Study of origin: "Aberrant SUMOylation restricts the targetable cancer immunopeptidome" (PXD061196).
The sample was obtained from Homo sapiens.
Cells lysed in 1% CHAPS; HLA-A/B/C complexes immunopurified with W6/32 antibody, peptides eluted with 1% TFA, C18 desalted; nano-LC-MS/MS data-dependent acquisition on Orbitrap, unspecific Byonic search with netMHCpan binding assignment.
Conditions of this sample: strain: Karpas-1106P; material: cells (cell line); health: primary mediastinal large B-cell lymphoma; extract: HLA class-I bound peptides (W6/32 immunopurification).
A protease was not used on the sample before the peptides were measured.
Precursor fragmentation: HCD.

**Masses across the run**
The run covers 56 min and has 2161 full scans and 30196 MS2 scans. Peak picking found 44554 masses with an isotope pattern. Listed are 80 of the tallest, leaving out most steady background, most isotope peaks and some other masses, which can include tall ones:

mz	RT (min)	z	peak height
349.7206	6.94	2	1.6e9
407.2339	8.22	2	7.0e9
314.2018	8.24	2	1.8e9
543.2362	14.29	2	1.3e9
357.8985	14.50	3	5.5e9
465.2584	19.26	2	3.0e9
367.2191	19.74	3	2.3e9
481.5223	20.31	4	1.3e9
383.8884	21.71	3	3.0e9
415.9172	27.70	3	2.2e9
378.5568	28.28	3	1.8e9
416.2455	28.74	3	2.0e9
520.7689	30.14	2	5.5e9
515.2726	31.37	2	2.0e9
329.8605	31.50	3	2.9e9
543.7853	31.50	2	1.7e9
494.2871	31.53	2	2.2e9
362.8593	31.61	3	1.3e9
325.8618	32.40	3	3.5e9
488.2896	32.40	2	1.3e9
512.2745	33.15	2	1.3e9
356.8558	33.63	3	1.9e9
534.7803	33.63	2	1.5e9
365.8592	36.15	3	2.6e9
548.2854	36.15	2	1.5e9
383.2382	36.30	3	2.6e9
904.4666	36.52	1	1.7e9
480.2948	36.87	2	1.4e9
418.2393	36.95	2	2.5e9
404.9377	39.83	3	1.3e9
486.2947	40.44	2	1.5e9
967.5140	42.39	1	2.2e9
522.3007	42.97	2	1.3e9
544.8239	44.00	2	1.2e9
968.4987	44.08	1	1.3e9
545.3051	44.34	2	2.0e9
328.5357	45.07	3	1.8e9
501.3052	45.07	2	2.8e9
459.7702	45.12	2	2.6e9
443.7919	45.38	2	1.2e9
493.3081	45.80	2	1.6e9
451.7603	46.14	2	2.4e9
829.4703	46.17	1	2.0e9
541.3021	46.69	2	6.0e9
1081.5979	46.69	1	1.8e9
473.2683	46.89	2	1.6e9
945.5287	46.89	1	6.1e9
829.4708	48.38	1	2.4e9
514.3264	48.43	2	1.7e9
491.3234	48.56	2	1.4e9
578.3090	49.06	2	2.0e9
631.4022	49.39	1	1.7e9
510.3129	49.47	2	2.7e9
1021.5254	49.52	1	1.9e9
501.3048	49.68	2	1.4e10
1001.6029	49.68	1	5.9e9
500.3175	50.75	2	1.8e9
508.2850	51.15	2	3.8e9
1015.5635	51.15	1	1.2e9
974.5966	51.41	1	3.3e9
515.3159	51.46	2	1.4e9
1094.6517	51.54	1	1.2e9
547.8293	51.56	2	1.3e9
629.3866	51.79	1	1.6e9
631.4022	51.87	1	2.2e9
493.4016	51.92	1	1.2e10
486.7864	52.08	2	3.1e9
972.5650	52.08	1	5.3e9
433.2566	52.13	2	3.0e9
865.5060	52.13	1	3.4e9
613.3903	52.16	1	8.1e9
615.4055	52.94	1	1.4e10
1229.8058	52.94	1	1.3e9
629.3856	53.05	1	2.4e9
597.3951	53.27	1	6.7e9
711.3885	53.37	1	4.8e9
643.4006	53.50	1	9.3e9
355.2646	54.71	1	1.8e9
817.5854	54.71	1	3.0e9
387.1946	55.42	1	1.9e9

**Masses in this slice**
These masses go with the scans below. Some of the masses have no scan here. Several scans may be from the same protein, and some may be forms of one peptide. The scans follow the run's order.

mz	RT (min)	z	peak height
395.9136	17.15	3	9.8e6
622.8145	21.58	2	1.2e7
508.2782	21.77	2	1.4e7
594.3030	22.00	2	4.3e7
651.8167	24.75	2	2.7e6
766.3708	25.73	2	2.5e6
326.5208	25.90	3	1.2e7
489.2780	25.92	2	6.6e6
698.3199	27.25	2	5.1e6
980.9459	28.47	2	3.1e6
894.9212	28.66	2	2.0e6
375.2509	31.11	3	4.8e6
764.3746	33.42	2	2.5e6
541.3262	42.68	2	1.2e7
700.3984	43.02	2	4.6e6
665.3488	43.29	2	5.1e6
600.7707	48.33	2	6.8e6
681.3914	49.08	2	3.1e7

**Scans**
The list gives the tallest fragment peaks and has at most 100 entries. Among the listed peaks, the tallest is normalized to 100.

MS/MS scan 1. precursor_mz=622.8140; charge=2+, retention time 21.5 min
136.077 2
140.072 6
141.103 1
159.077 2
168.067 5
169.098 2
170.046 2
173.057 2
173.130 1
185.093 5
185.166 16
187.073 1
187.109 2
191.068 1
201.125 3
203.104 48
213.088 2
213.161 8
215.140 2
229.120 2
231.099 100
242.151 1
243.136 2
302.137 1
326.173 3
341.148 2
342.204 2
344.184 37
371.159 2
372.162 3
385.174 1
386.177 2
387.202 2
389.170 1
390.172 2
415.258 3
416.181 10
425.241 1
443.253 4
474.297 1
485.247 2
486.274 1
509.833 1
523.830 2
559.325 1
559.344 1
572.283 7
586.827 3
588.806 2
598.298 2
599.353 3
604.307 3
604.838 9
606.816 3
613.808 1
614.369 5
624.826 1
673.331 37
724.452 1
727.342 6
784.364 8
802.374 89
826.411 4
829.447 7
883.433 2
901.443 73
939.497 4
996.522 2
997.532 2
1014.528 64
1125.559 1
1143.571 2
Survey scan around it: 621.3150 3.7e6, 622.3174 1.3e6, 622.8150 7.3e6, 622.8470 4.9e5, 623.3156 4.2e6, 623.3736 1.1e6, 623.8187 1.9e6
Marked peaks: [(141.103, "int PA-CO"), (169.098, "int PA"), (173.057, "y2-H2O"), (185.166, "int LV-CO"), (191.068, "y2"), (201.125, "int VE-CO"), (203.104, "a2"), (213.088, "b2-H2O"), (213.161, "int LV"), (215.140, "int EL-CO"), (229.120, "int VE"), (231.099, "b2"), (243.136, "int EL"), (326.173, "b3-H2O"), (341.148, "int PAGD"), (342.204, "int ELV"), (344.184, "b3"), (387.202, "int ETR"), (415.258, "a4"), (416.181, "y5"), (425.241, "b4-H2O"), (443.253, "b4"), (486.274, "int VETR"), (572.283, "y6"), (613.808, "precursor-H2O++"), (673.331, "y7"), (784.364, "y8-H2O"), (802.374, "y8"), (829.447, "b7"), (883.433, "y9-H2O"), (901.443, "y9"), (996.522, "y10-H2O"), (997.532, "b9"), (1014.528, "y10"), (1125.559, "y11-H2O"), (1143.571, "y11")]
Likeliest peptide: TELVETRPAGDG
Probability: 99%
From: HLA class I histocompatibility antigen, A alpha chain (HLA-A, P04439) (or a close relative)

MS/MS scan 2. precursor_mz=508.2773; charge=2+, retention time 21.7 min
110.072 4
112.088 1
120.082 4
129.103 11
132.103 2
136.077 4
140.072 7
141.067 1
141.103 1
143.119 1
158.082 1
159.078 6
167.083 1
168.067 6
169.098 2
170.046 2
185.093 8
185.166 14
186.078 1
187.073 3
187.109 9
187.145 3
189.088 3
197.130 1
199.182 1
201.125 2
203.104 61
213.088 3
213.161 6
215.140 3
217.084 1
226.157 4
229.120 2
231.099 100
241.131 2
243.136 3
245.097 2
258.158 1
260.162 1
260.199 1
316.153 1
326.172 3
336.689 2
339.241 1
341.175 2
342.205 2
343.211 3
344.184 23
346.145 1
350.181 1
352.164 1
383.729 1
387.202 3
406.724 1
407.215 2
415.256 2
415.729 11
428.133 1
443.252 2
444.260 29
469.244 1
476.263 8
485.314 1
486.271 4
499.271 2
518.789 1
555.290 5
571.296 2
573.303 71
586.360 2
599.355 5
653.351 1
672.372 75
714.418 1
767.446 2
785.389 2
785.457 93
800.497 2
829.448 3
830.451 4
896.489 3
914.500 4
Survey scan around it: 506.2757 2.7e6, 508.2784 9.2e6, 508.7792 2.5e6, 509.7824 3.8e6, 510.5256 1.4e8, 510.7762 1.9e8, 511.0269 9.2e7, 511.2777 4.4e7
Against scan 1, the neutral mass is about 229.07 Da lighter. Recurring here: that scan's b2, b3, b4 and b7. Moved by the same mass: that scan's y5 to 187.109 (y2 here), y6 to 343.211 (y3 here), y7 to 444.260 (y4 here), y8 to 573.303 (y5 here), y9 to 672.372 (y6 here).
Marked peaks: [(112.088, "immonium R-NH3"), (169.098, "y2-H2O"), (185.166, "int LV-CO"), (187.109, "y2"), (201.125, "int VE-CO"), (203.104, "a2"), (213.088, "b2-H2O"), (213.161, "int LV"), (215.140, "int EL-CO"), (229.120, "int VE"), (231.099, "b2"), (243.136, "int EL"), (258.158, "int TR"), (326.172, "b3-H2O"), (336.689, "y6++"), (342.205, "int ELV"), (343.211, "y3"), (344.184, "b3"), (387.202, "int ETR"), (415.256, "a4"), (443.252, "b4"), (444.260, "y4"), (486.271, "int VETR"), (499.271, "precursor-H2O++"), (555.290, "y5-H2O"), (573.303, "y5"), (672.372, "y6"), (767.446, "y7-H2O"), (785.457, "y7"), (829.448, "b7"), (896.489, "y8-H2O"), (914.500, "y8")]
Likeliest peptide: TELVETRPA
Probability: 99%
From: HLA class I histocompatibility antigen, A alpha chain (HLA-A, P04439) (or a close relative)

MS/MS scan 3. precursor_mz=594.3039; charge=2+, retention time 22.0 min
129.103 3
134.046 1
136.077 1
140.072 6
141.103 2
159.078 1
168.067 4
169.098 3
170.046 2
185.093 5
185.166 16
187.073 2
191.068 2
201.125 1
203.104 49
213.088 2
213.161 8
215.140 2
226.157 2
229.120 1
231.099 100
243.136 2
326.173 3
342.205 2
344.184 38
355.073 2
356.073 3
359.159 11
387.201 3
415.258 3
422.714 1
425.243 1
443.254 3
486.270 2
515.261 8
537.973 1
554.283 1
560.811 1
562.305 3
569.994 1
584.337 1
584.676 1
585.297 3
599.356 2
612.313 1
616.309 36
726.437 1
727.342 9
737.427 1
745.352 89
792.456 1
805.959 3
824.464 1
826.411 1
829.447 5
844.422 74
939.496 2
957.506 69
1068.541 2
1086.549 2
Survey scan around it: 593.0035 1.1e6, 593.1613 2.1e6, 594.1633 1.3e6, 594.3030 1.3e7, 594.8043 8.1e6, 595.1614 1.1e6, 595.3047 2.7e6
Compared with scan 1, the neutral mass is about 57.02 Da lighter. Shared peaks include that scan's b2, b3, b4 and b7. Moved by the same mass: scan 1's y2 to 134.046 (y1 here), y5 to 359.159 (y4 here), y6 to 515.261 (y5 here), y7 to 616.309 (y6 here), y8 to 745.352 (y7 here).
Marked peaks: [(134.046, "y1"), (141.103, "int PA-CO"), (169.098, "int PA"), (185.166, "int LV-CO"), (191.068, "y2"), (201.125, "int VE-CO"), (203.104, "a2"), (213.088, "b2-H2O"), (213.161, "int LV"), (215.140, "int EL-CO"), (229.120, "int VE"), (231.099, "b2"), (243.136, "int EL"), (326.173, "b3-H2O"), (342.205, "int ELV"), (344.184, "b3"), (359.159, "y4"), (387.201, "int ETR"), (415.258, "a4"), (422.714, "y8++"), (425.243, "b4-H2O"), (443.254, "b4"), (486.270, "int VETR"), (515.261, "y5"), (554.283, "b5-H2O"), (585.297, "precursor-H2O++"), (616.309, "y6"), (727.342, "y7-H2O"), (745.352, "y7"), (826.411, "y8-H2O"), (829.447, "b7"), (844.422, "y8"), (939.496, "y9-H2O"), (957.506, "y9"), (1068.541, "y10-H2O"), (1086.549, "y10")]
Likeliest peptide: TELVETRPAGD
Probability: 99%
From: HLA class I histocompatibility antigen, A alpha chain (HLA-A, P04439) (or a close relative)

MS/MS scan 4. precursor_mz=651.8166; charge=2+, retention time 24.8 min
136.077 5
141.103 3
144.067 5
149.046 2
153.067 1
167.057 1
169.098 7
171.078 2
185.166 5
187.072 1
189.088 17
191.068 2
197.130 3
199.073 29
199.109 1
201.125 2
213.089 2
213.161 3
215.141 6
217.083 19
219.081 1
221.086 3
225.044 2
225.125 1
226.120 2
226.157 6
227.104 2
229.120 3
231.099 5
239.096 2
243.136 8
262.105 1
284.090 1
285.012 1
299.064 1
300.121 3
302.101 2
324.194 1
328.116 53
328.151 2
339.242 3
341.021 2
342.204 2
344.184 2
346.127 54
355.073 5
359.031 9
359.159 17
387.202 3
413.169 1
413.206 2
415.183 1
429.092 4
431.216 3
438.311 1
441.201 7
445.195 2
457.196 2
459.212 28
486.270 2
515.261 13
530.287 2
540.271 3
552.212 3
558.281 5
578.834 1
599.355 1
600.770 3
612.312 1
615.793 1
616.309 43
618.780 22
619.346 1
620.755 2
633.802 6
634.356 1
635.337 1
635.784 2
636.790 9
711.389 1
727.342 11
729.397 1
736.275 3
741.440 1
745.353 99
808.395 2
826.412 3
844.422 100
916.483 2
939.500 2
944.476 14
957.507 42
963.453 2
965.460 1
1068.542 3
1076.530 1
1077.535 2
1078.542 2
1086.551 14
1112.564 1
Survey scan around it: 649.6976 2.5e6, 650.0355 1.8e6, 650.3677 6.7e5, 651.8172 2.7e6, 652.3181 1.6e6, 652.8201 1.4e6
Against scan 3, the neutral mass is about 115.03 Da heavier. Shared peaks include that scan's y2, y4, y5, y6, y7, y8, y9 and y10. Shifted by that mass: scan 3's b2 to 346.127 (b3 here), b3 to 459.212 (b4 here), b4 to 558.281 (b5 here), b7 to 944.476 (b8 here).
Marked peaks: [(141.103, "int PA-CO"), (169.098, "int PA"), (185.166, "int LV-CO"), (189.088, "a2"), (191.068, "y2"), (199.073, "b2-H2O"), (201.125, "int VE-CO"), (213.089, "int TE-H2O"), (213.161, "int LV"), (215.141, "int EL-CO"), (217.083, "b2"), (225.125, "int EL-H2O"), (226.120, "int PAG"), (229.120, "int VE"), (231.099, "int TE"), (243.136, "int EL"), (262.105, "y3"), (324.194, "int ELV-H2O"), (328.116, "b3-H2O"), (342.204, "int ELV"), (344.184, "int TEL"), (346.127, "b3"), (359.159, "y4"), (387.202, "int ETR"), (431.216, "a4"), (441.201, "b4-H2O"), (459.212, "b4"), (486.270, "int VETR"), (515.261, "y5"), (530.287, "a5"), (540.271, "b5-H2O"), (558.281, "b5"), (616.309, "y6"), (727.342, "y7-H2O"), (745.353, "y7"), (826.412, "y8-H2O"), (844.422, "y8"), (916.483, "a8"), (939.500, "y9-H2O"), (944.476, "b8"), (957.507, "y9"), (1068.542, "y10-H2O"), (1086.551, "y10"), (1112.564, "b10")]
Likeliest peptide: DTELVETRPAGD
Probability: 99%
From: HLA class I histocompatibility antigen, A alpha chain (HLA-A, P04439) (or a close relative)

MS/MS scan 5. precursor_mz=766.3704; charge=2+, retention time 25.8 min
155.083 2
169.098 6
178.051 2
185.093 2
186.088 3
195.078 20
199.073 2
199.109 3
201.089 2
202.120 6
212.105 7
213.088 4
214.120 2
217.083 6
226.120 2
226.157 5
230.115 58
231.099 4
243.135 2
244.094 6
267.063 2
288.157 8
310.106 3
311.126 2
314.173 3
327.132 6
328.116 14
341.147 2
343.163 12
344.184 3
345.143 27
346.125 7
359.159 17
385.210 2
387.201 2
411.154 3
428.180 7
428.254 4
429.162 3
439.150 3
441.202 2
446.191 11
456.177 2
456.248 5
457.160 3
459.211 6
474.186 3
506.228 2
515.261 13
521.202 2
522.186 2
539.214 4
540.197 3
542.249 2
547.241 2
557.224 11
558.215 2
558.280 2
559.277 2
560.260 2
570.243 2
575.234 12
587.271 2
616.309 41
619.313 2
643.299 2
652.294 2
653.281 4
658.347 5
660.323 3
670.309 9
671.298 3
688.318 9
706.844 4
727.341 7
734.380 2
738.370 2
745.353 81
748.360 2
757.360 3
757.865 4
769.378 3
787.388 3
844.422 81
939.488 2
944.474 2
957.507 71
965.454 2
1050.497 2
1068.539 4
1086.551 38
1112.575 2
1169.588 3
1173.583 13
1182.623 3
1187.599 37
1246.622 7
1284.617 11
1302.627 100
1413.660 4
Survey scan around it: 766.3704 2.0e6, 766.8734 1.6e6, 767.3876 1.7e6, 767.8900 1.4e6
Relative to scan 4, this peptide measures about 229.11 Da heavier. Shared peaks include that scan's y4, y5, y6, y7, y8, y9 and y10. Shifted by that mass: scan 4's b2 to 446.191 (b4 here), b3 to 575.234 (b5 here), b4 to 688.318 (b6 here), b5 to 787.388 (b7 here), b8 to 1173.583 (b10 here).
Marked peaks: [(169.098, "int PA"), (199.073, "int DT-H2O"), (202.120, "a2"), (212.105, "b2-H2O"), (213.088, "b2-NH3"), (217.083, "int DT"), (226.120, "int PAG"), (230.115, "b2"), (231.099, "int TE"), (243.135, "int EL"), (244.094, "y3-H2O"), (327.132, "b3-H2O"), (328.116, "b3-NH3"), (341.147, "y4-H2O"), (344.184, "int TEL"), (345.143, "b3"), (346.125, "int DTE"), (359.159, "y4"), (387.201, "int ETR"), (428.180, "b4-H2O"), (429.162, "b4-NH3"), (446.191, "b4"), (459.211, "int DTEL"), (474.186, "int QDTE"), (515.261, "y5"), (547.241, "a5"), (557.224, "b5-H2O"), (575.234, "b5"), (616.309, "y6"), (643.299, "y12-NH3++"), (660.323, "a6"), (670.309, "b6-H2O"), (671.298, "b6-NH3"), (688.318, "b6"), (706.844, "y13-H2O++"), (727.341, "y7-H2O"), (745.353, "y7"), (757.360, "precursor-H2O++"), (757.865, "precursor-H2O++ M+1"), (769.378, "b7-H2O"), (787.388, "b7"), (844.422, "y8"), (939.488, "y9-H2O"), (957.507, "y9"), (1068.539, "y10-H2O"), (1086.551, "y10"), (1169.588, "y11-H2O"), (1173.583, "b10"), (1187.599, "y11"), (1284.617, "y12-H2O"), (1302.627, "y12"), (1413.660, "y13-NH3")]
Likeliest peptide: TQDTELVETRPAGD
Probability: 99%
From: HLA class I histocompatibility antigen, A alpha chain (HLA-A, P04439) (or a close relative)

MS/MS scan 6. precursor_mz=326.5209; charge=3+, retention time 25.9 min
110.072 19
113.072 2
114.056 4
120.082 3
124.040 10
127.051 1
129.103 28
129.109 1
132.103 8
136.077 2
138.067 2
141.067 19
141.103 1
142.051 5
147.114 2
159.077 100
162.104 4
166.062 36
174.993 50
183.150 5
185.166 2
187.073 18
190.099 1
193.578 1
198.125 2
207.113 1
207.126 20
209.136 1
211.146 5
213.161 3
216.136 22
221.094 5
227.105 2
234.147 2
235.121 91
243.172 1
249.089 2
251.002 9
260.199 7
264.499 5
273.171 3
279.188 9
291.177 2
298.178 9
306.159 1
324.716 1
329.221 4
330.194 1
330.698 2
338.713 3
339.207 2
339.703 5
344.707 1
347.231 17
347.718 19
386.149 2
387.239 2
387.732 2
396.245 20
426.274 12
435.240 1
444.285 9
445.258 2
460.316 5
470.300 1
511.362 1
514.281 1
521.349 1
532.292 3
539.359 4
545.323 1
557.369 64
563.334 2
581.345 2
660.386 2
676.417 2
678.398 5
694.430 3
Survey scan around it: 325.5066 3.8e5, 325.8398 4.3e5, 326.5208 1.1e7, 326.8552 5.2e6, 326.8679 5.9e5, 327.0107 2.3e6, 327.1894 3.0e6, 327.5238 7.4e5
Marked peaks: [(110.072, "immonium H"), (132.103, "y1"), (159.077, "a2"), (183.150, "int PL-CO"), (187.073, "b2"), (198.125, "int SK-H2O"), (207.126, "int PH-CO"), (211.146, "int PL"), (216.136, "int SK"), (235.121, "int PH"), (243.172, "y2-NH3"), (260.199, "y2"), (264.499, "y7+++"), (279.188, "y5++"), (298.178, "int PLS"), (306.159, "int APH"), (329.221, "y3-H2O"), (338.713, "y6-H2O++"), (339.207, "y6-NH3++"), (347.231, "y3"), (347.718, "y6++"), (387.239, "y7-H2O++"), (387.732, "y7-NH3++"), (396.245, "y7++"), (426.274, "int PLSK"), (435.240, "int HPLS"), (445.258, "int PHPL"), (460.316, "y4"), (532.292, "int PHPLS"), (539.359, "y5-H2O"), (557.369, "y5"), (660.386, "int PHPLSK"), (676.417, "y6-H2O"), (694.430, "y6")]
Likeliest peptide: DAPHPLSKI
Probability: 99%
From: Ornithine decarboxylase antizyme 2 (OAZ2, O95190)

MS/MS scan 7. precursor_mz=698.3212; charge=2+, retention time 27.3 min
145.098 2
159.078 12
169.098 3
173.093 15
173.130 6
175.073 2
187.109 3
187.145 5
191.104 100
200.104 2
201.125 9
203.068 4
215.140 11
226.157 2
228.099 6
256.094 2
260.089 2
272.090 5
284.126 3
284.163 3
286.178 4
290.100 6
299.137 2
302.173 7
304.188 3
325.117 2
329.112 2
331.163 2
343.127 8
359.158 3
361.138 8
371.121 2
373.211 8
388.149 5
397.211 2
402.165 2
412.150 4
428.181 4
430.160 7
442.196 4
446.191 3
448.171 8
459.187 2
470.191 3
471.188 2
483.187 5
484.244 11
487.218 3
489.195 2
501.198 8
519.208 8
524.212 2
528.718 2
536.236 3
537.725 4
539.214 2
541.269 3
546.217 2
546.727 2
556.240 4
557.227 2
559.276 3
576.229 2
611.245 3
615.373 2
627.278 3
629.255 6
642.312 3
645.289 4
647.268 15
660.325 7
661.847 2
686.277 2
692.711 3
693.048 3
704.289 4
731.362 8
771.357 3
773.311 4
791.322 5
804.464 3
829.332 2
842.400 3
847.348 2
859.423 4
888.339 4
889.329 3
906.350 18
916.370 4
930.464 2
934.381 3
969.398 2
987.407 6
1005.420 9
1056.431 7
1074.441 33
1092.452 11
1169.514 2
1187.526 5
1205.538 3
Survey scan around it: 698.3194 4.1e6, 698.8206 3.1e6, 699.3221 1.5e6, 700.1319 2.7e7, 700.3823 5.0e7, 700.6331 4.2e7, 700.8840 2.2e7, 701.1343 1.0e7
Marked peaks: [(159.078, "b2"), (169.098, "int VS-H2O"), (173.093, "y2-H2O"), (173.130, "int SL-CO"), (175.073, "int SS"), (187.109, "int VS"), (187.145, "int LT-CO"), (191.104, "y2"), (200.104, "int AQ"), (201.125, "int SL"), (203.068, "int SD"), (215.140, "int LT"), (228.099, "b3-H2O"), (260.089, "int GSD"), (272.090, "int SSD-H2O"), (284.163, "int SLT-H2O"), (286.178, "y3-H2O"), (290.100, "int SSD"), (302.173, "int SLT"), (304.188, "y3"), (343.127, "b4-H2O"), (359.158, "int GSDV"), (361.138, "b4"), (373.211, "y4-H2O"), (388.149, "int QGSD"), (402.165, "int DSAQ"), (430.160, "b5-H2O"), (448.171, "b5"), (501.198, "b6-H2O"), (519.208, "b6"), (629.255, "b7-H2O"), (647.268, "b7"), (686.277, "b8-H2O"), (704.289, "b8"), (731.362, "y8-H2O"), (773.311, "b9-H2O"), (791.322, "b9"), (859.423, "y9-H2O"), (888.339, "b10-H2O"), (889.329, "b10-NH3"), (906.350, "b10"), (930.464, "y10-H2O"), (987.407, "b11-H2O"), (1005.420, "b11"), (1074.441, "b12-H2O"), (1092.452, "b12"), (1187.526, "b13-H2O"), (1205.538, "b13")]
Likeliest peptide: ASSDSAQGSDVSLTA
Probability: 99%
From: HLA class I histocompatibility antigen, A alpha chain (HLA-A, P04439)

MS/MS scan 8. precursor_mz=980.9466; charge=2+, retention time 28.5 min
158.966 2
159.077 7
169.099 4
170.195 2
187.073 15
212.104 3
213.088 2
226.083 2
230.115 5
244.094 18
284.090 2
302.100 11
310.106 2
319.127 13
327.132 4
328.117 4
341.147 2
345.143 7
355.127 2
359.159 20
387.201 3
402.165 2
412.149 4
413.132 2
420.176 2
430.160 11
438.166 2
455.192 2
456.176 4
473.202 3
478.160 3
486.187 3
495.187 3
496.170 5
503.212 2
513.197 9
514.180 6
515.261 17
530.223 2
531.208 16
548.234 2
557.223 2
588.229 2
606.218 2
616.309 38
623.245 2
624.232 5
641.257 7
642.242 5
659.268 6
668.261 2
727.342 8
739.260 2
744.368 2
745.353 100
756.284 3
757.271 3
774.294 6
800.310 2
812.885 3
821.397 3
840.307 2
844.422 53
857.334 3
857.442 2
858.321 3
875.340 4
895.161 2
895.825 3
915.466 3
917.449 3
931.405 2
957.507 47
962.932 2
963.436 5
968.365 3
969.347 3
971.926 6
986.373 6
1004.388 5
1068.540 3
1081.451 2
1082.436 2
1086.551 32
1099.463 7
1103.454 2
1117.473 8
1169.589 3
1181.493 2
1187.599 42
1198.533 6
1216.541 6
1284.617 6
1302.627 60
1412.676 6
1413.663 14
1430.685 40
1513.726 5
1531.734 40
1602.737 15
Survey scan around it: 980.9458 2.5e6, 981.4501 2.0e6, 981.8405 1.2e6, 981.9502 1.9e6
Against scan 5, this peptide measures about 429.15 Da heavier. The peaks in common include scan 5's y5, y6, y7, y8, y9, y10, y11 and y12. Shifted by that mass: scan 5's b2 to 659.268 (b6 here), b3 to 774.294 (b7 here), b4 to 875.340 (b8 here), b5 to 1004.388 (b9 here), b6 to 1117.473 (b10 here).
Marked peaks: [(159.077, "a2"), (169.099, "int PA"), (187.073, "b2"), (212.104, "int QT-H2O"), (230.115, "int QT"), (244.094, "y3-H2O"), (284.090, "b3-H2O"), (302.100, "b3"), (327.132, "int DQT-H2O"), (341.147, "y4-H2O"), (345.143, "int DQT"), (359.159, "y4"), (387.201, "int ETR"), (402.165, "a4"), (412.149, "b4-H2O"), (413.132, "b4-NH3"), (430.160, "b4"), (473.202, "int DQTQ"), (503.212, "a5"), (513.197, "b5-H2O"), (514.180, "b5-NH3"), (515.261, "y5"), (531.208, "b5"), (616.309, "y6"), (641.257, "b6-H2O"), (642.242, "b6-NH3"), (659.268, "b6"), (727.342, "y7-H2O"), (745.353, "y7"), (756.284, "b7-H2O"), (757.271, "b7-NH3"), (774.294, "b7"), (821.397, "y15-H2O++"), (844.422, "y8"), (857.334, "b8-H2O"), (858.321, "b8-NH3"), (875.340, "b8"), (957.507, "y9"), (986.373, "b9-H2O"), (1004.388, "b9"), (1068.540, "y10-H2O"), (1086.551, "y10"), (1099.463, "b10-H2O"), (1117.473, "b10"), (1169.589, "y11-H2O"), (1187.599, "y11"), (1198.533, "b11-H2O"), (1216.541, "b11"), (1284.617, "y12-H2O"), (1302.627, "y12"), (1412.676, "y13-H2O"), (1413.663, "y13-NH3"), (1430.685, "y13"), (1513.726, "y14-H2O"), (1531.734, "y14"), (1602.737, "b14")]
Likeliest peptide: GEDQTQDTELVETRPAGD
Probability: 99%
From: HLA class I histocompatibility antigen, A alpha chain (HLA-A, P04439) (or a close relative)

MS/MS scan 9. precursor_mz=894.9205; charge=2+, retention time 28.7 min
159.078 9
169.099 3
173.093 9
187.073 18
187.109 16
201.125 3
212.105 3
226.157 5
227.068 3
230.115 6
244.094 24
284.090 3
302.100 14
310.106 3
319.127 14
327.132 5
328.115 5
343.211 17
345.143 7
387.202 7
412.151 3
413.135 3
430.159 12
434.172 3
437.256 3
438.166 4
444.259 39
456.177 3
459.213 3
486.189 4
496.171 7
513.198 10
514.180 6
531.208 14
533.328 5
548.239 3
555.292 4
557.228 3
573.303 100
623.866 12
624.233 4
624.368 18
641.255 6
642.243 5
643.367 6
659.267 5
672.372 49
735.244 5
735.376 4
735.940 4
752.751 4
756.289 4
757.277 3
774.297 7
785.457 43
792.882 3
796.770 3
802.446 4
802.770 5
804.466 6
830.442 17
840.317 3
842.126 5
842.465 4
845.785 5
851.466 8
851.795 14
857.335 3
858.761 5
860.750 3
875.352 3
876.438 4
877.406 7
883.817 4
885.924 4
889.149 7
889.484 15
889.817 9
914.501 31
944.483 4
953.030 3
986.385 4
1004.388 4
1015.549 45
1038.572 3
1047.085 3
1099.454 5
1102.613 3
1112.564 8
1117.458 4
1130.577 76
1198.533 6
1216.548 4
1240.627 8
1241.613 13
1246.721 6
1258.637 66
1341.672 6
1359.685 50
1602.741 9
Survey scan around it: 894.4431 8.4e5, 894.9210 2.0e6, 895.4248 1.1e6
Compared with scan 8, this peptide measures about 172.05 Da lighter. Shared peaks include scan 8's b4, b5, b6, b7, b8, b9, b11 and b14. Shifted by that mass: scan 8's y4 to 187.109 (y2 here), y5 to 343.211 (y3 here), y6 to 444.259 (y4 here), y7 to 573.303 (y5 here), y8 to 672.372 (y6 here).
Marked peaks: [(159.078, "a2"), (169.099, "y2-H2O"), (187.073, "b2"), (187.109, "y2"), (212.105, "int QT-H2O"), (230.115, "int QT"), (244.094, "int DQ"), (284.090, "b3-H2O"), (302.100, "b3"), (327.132, "int DQT-H2O"), (343.211, "y3"), (345.143, "int DQT"), (387.202, "int ETR"), (412.151, "b4-H2O"), (413.135, "b4-NH3"), (430.159, "b4"), (444.259, "y4"), (459.213, "int DTEL"), (513.198, "b5-H2O"), (514.180, "b5-NH3"), (531.208, "b5"), (555.292, "y5-H2O"), (573.303, "y5"), (641.255, "b6-H2O"), (642.243, "b6-NH3"), (659.267, "b6"), (672.372, "y6"), (735.376, "y13-H2O++"), (756.289, "b7-H2O"), (774.297, "b7"), (785.457, "y7"), (792.882, "y14-H2O++"), (857.335, "b8-H2O"), (875.352, "b8"), (885.924, "precursor-H2O++"), (914.501, "y8"), (986.385, "b9-H2O"), (1004.388, "b9"), (1015.549, "y9"), (1099.454, "b10-H2O"), (1112.564, "y10-H2O"), (1130.577, "y10"), (1198.533, "b11-H2O"), (1216.548, "b11"), (1240.627, "y11-H2O"), (1241.613, "y11-NH3"), (1258.637, "y11"), (1341.672, "y12-H2O"), (1359.685, "y12"), (1602.741, "b14")]
Likeliest peptide: GEDQTQDTELVETRPA
Probability: 99%
From: HLA class I histocompatibility antigen, A alpha chain (HLA-A, P04439) (or a close relative)

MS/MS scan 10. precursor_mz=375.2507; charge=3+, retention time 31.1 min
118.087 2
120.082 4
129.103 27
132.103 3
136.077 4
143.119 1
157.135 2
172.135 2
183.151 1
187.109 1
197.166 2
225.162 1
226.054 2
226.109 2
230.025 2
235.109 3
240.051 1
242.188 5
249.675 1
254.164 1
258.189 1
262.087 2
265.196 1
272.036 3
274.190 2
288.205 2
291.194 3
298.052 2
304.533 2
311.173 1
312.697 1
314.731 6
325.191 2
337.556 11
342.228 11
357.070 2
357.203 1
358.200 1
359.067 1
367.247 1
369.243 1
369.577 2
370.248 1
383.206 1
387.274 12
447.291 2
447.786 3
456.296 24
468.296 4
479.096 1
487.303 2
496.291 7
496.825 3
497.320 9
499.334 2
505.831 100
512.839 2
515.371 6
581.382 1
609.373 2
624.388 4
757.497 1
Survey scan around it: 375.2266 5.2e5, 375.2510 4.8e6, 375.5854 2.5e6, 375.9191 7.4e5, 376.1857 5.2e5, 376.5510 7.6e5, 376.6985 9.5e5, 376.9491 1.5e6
Marked peaks: [(118.087, "y1"), (183.151, "a2"), (242.188, "int LK"), (249.675, "y4-NH3++"), (254.164, "int PR"), (258.189, "y4++"), (274.190, "y2"), (314.731, "y5++"), (337.556, "y8+++"), (367.247, "b3"), (369.243, "b6++"), (369.577, "precursor-NH3+++"), (370.248, "y3-NH3"), (383.206, "int PRE"), (387.274, "y3"), (468.296, "a4"), (496.291, "b4"), (496.825, "y8-H2O++"), (497.320, "y8-NH3++"), (505.831, "y8++"), (515.371, "y4"), (581.382, "a5"), (609.373, "b5"), (624.388, "int PRELK"), (757.497, "y6")]
Likeliest peptide: LPRELKIRV
Probability: 98%
From: DNA-directed RNA polymerase III subunit RPC7-like (POLR3GL, Q9BT43)

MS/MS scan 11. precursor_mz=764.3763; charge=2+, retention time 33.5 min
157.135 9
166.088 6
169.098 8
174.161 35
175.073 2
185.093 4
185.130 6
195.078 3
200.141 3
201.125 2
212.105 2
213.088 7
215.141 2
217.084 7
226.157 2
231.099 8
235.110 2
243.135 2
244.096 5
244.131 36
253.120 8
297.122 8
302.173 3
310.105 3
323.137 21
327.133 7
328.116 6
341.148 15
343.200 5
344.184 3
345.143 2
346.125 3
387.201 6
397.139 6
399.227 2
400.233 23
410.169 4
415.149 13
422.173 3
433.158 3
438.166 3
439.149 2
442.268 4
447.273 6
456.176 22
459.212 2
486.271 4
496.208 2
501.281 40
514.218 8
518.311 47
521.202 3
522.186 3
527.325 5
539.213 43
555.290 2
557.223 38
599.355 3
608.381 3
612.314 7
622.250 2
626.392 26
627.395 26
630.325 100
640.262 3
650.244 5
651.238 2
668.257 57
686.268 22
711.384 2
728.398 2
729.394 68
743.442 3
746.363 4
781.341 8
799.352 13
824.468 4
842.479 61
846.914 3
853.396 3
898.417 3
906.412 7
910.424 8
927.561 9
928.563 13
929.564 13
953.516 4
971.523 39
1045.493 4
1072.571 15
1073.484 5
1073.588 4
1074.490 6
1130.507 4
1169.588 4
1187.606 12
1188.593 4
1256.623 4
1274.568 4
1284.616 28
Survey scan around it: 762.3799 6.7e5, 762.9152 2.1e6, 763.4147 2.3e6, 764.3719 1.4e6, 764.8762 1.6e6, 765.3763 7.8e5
Marked peaks: [(169.098, "int PA"), (185.093, "a2"), (195.078, "b2-H2O"), (213.088, "b2"), (215.141, "int EL-CO"), (217.084, "int DT"), (231.099, "int TE"), (243.135, "int EL"), (244.096, "int QD"), (244.131, "y3"), (323.137, "b3-H2O"), (327.133, "int TQD-H2O"), (328.116, "int DTE-H2O"), (341.148, "b3"), (344.184, "int TEL"), (345.143, "int TQD"), (346.125, "int DTE"), (387.201, "int ETR"), (400.233, "y4"), (438.166, "b4-H2O"), (439.149, "b4-NH3"), (456.176, "b4"), (459.212, "int DTEL"), (486.271, "int VETR"), (501.281, "y5"), (539.213, "b5-H2O"), (557.223, "b5"), (612.314, "y6-H2O"), (630.325, "y6"), (668.257, "b6-H2O"), (686.268, "b6"), (711.384, "y7-H2O"), (729.394, "y7"), (781.341, "b7-H2O"), (799.352, "b7"), (824.468, "y8-H2O"), (842.479, "y8"), (898.417, "b8"), (953.516, "y9-H2O"), (971.523, "y9"), (1072.571, "y10"), (1169.588, "y11-H2O"), (1187.606, "y11"), (1256.623, "a11"), (1284.616, "b11")]
Likeliest peptide: (pyro)-QTQDTELVETRPAG
Probability: 99%
From: HLA class I histocompatibility antigen, A alpha chain (HLA-A, P04439) (or a close relative)

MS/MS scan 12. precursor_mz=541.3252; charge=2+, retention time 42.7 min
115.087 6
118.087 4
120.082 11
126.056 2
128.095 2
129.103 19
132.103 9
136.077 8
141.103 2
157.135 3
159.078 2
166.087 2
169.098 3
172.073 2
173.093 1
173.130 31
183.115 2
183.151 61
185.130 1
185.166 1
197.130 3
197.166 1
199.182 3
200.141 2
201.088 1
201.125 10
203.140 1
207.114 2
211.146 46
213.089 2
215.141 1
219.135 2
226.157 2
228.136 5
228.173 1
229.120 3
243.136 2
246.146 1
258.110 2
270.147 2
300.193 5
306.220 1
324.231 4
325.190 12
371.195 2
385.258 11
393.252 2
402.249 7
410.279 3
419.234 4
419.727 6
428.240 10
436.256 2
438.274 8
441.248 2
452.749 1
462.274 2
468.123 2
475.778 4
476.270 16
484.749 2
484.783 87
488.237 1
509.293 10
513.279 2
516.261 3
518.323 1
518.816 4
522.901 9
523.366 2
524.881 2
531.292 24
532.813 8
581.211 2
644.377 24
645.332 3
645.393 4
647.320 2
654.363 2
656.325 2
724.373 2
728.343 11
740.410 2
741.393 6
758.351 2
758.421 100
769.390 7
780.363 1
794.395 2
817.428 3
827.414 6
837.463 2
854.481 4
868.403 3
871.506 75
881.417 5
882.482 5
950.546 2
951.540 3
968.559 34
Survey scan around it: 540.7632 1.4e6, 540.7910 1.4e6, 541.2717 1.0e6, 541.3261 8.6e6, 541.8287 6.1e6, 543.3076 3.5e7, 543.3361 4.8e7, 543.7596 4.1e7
Marked peaks: [(132.103, "y1"), (183.151, "a2"), (211.146, "b2"), (215.141, "int IE-CO"), (228.136, "y2-H2O"), (229.120, "y2-NH3"), (243.136, "int IE"), (246.146, "y2"), (306.220, "b3-H2O"), (324.231, "b3"), (325.190, "int PLN"), (402.249, "y3"), (410.279, "a4"), (436.256, "y7++"), (438.274, "b4"), (475.778, "b8++"), (476.270, "y8-NH3++"), (484.783, "y8++"), (513.279, "y4-H2O"), (531.292, "y4"), (532.813, "precursor-NH3++"), (644.377, "y5"), (740.410, "y6-H2O"), (741.393, "y6-NH3"), (758.421, "y6"), (854.481, "y7-NH3"), (871.506, "y7"), (950.546, "b8"), (951.540, "y8-NH3"), (968.559, "y8")]
Likeliest peptide: LPLNIERNI
Probability: 99%
From: Exocyst complex component 2 (EXOC2, Q96KP1)

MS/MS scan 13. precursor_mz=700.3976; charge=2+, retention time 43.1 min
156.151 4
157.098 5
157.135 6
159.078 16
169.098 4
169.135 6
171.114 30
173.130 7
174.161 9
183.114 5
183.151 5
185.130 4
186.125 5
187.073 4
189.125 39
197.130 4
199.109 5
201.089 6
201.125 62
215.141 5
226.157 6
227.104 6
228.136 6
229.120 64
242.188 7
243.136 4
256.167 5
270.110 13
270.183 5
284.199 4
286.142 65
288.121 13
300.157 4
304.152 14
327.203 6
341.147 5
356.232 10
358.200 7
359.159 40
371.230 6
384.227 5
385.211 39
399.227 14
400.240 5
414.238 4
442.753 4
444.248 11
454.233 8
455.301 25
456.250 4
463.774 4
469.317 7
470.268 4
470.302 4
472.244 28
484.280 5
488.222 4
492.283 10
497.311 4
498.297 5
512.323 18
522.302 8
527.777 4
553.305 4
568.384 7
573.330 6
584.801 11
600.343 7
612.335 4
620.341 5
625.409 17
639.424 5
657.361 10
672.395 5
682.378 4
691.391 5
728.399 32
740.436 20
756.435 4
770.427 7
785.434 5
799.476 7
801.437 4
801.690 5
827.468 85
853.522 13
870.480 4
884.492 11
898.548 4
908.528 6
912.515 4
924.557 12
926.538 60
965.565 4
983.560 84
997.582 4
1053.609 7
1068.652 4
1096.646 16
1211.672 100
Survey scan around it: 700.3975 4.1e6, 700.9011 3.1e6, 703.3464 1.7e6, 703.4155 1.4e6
Marked peaks: [(157.098, "int VG"), (157.135, "int AI-CO"), (159.078, "b2"), (171.114, "y2-H2O"), (185.130, "int AI"), (186.125, "int KG"), (189.125, "y2"), (201.089, "int EA"), (201.125, "int ID-CO"), (228.136, "int GAV"), (229.120, "int ID"), (242.188, "int IK"), (256.167, "int VVG"), (270.110, "b3-H2O"), (270.183, "int AVV"), (286.142, "y3-H2O"), (288.121, "b3"), (304.152, "y3"), (327.203, "int GAVV"), (341.147, "b4-H2O"), (356.232, "int KGAV"), (359.159, "b4"), (385.211, "int VGID"), (399.227, "y4-H2O"), (414.238, "b9++"), (444.248, "a5"), (454.233, "b5-H2O"), (456.250, "y5-H2O"), (463.774, "b10++"), (472.244, "b5"), (492.283, "b11++"), (512.323, "y11-H2O++"), (573.330, "y6"), (600.343, "b6"), (657.361, "b7"), (672.395, "y7"), (691.391, "precursor-H2O++"), (728.399, "b8"), (799.476, "a9"), (827.468, "b9"), (898.548, "a10"), (908.528, "b10-H2O"), (926.538, "b10"), (983.560, "b11"), (1068.652, "a12"), (1096.646, "b12"), (1211.672, "b13")]
Likeliest peptide: ASEAIKGAVVGIDLG
Probability: 99%
From: Stress-70 protein, mitochondrial (HSPA9, P38646)

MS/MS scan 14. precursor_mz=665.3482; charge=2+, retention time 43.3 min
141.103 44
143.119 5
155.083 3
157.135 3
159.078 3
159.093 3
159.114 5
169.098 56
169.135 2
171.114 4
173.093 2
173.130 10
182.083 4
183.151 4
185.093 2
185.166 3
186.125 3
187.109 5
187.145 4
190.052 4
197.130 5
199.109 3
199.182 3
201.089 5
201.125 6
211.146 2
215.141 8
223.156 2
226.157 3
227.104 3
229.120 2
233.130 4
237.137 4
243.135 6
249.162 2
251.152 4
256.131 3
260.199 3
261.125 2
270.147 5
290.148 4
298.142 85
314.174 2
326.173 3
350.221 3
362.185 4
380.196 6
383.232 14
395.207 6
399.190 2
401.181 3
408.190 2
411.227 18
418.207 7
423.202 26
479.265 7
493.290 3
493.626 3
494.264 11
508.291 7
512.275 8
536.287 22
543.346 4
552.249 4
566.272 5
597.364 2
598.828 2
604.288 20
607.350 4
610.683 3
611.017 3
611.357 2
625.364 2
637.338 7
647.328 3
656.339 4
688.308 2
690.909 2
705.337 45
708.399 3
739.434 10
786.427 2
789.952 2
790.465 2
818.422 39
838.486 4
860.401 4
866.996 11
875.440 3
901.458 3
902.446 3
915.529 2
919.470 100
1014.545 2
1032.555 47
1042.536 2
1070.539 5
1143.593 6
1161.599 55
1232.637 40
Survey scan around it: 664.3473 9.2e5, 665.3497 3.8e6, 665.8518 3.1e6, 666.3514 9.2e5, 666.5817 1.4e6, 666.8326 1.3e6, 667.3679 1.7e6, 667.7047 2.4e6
Marked peaks: [(141.103, "a2"), (159.093, "immonium W"), (169.098, "b2"), (173.093, "int AE-CO"), (187.145, "int IT-CO"), (197.130, "int IT-H2O"), (201.089, "int AE"), (215.141, "int IT"), (243.135, "int EI"), (270.147, "a3"), (290.148, "y2"), (298.142, "b3"), (314.174, "int AEI"), (383.232, "a4"), (401.181, "y3-NH3"), (411.227, "b4"), (418.207, "y3"), (494.264, "b5-H2O"), (512.275, "b5"), (597.364, "a6"), (598.828, "b10++"), (604.288, "y4"), (607.350, "b6-H2O"), (625.364, "b6"), (656.339, "precursor-H2O++"), (688.308, "y5-NH3"), (705.337, "y5"), (708.399, "b7-H2O"), (818.422, "y6"), (901.458, "y7-H2O"), (902.446, "y7-NH3"), (919.470, "y7"), (1014.545, "y8-H2O"), (1032.555, "y8"), (1143.593, "y9-H2O"), (1161.599, "y9"), (1232.637, "y10")]
Likeliest peptide: PAEITLTWQRD
Probability: 99%
From: HLA class I histocompatibility antigen, A alpha chain (HLA-A, P04439) (or a close relative)

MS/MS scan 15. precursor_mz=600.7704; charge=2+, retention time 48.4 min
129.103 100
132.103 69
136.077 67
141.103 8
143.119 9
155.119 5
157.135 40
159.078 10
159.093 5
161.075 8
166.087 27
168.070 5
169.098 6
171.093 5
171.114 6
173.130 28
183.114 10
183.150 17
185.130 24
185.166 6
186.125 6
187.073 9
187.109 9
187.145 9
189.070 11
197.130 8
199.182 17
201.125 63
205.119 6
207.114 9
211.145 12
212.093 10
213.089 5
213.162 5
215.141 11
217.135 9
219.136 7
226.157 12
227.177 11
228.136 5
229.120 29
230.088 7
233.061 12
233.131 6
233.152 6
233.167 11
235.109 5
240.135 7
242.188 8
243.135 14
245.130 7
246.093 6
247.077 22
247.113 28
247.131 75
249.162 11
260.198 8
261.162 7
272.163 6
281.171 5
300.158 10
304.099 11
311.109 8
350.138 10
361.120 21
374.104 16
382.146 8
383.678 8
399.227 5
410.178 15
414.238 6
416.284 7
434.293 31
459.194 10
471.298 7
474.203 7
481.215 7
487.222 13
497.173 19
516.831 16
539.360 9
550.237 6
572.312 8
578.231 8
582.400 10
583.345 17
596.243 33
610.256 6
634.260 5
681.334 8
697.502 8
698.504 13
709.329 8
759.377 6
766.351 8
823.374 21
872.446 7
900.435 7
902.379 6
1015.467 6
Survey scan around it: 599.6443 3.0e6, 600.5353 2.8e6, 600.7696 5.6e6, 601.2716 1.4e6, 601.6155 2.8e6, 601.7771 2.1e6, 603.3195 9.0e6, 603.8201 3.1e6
Marked peaks: [(132.103, "y1"), (136.077, "immonium Y"), (183.114, "b2-CH4SO"), (228.136, "int IGG"), (229.120, "y2-H2O"), (246.093, "int GGM"), (247.113, "b2"), (247.131, "y2"), (300.158, "int ADI"), (304.099, "int GMD"), (350.138, "int YAD"), (361.120, "int GGMD"), (382.146, "int M(ox)YA"), (410.178, "b3"), (474.203, "y5-H2O"), (481.215, "b4"), (497.173, "int M(ox)YAD"), (578.231, "b5-H2O"), (596.243, "b5"), (681.334, "a6"), (709.329, "b6"), (759.377, "b8-CH4SO"), (766.351, "b7"), (823.374, "b8")]
Likeliest peptide: VM(ox)YADIGGMDI
Probability: 99%
From: 26S proteasome regulatory subunit 6B (PSMC4, P43686)

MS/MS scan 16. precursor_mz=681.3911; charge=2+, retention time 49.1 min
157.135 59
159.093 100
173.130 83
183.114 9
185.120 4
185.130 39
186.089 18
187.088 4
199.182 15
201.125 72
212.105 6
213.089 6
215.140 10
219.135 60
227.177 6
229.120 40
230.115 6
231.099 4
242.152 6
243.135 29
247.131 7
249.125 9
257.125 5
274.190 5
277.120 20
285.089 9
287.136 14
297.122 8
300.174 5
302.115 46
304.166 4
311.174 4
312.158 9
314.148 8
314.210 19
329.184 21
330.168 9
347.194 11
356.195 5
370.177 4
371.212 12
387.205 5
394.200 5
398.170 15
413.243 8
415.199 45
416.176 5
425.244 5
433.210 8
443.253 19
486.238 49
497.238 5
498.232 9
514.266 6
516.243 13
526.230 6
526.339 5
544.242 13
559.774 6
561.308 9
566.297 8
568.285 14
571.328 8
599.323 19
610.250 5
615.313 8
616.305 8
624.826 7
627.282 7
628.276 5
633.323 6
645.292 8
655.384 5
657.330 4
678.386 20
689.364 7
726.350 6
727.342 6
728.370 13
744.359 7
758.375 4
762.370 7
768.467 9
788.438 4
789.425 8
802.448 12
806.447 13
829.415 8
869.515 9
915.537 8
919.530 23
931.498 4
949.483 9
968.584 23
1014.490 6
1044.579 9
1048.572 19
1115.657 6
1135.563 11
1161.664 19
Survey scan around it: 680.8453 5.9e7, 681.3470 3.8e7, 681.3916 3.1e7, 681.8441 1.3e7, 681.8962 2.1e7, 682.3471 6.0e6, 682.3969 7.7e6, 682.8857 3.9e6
Marked peaks: [(173.130, "a2"), (183.114, "b2-H2O"), (201.125, "b2"), (229.120, "y2-H2O"), (247.131, "y2"), (304.166, "int GVF"), (314.210, "b3"), (394.200, "y3"), (425.244, "b4-H2O"), (433.210, "int GVFE"), (443.253, "b4"), (678.386, "y6"), (788.438, "y7-H2O"), (789.425, "y7-NH3"), (806.447, "y7"), (869.515, "b8"), (919.530, "y8"), (968.584, "b9"), (1048.572, "y9"), (1115.657, "b10"), (1161.664, "y10")]
Likeliest peptide: SILEIQKGVFEV
Probability: 99%
From: Stress-70 protein, mitochondrial (HSPA9, P38646)

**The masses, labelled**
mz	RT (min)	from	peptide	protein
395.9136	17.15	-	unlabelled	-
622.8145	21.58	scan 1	TELVETRPAGDG	HLA-A (or a close relative)
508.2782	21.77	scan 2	TELVETRPA	HLA-A (or a close relative)
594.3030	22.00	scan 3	TELVETRPAGD	HLA-A (or a close relative)
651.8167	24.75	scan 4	DTELVETRPAGD	HLA-A (or a close relative)
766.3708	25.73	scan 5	TQDTELVETRPAGD	HLA-A (or a close relative)
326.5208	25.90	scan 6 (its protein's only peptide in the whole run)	DAPHPLSKI	OAZ2 (rests on one peptide)
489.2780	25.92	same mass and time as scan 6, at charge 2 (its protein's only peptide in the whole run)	DAPHPLSKI	OAZ2 (rests on one peptide)
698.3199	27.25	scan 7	ASSDSAQGSDVSLTA	HLA-A
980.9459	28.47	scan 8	GEDQTQDTELVETRPAGD	HLA-A (or a close relative)
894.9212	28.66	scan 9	GEDQTQDTELVETRPA	HLA-A (or a close relative)
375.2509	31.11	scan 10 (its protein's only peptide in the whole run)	LPRELKIRV	POLR3GL (rests on one peptide)
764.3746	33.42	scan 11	(pyro)-QTQDTELVETRPAG	HLA-A (or a close relative)
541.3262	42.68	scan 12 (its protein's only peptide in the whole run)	LPLNIERNI	EXOC2 (rests on one peptide)
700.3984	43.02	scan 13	ASEAIKGAVVGIDLG	HSPA9
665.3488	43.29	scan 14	PAEITLTWQRD	HLA-A (or a close relative)
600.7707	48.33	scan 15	VM(ox)YADIGGMDI	PSMC4
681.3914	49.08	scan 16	SILEIQKGVFEV	HSPA9

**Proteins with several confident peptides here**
- Scans 1, 2, 3, 4, 5, 7, 8, 9, 11 and 14: 10 peptides of HLA class I histocompatibility antigen, A alpha chain (HLA-A, P04439). These scans cover residues 234-263 and 348-362 of its 365 residues. 9 of the peptides could also come from a close relative.
- Scans 13 and 16: 2 peptides of Stress-70 protein, mitochondrial (HSPA9, P38646). These scans cover residues 47-61 and 253-264 of its 679 residues.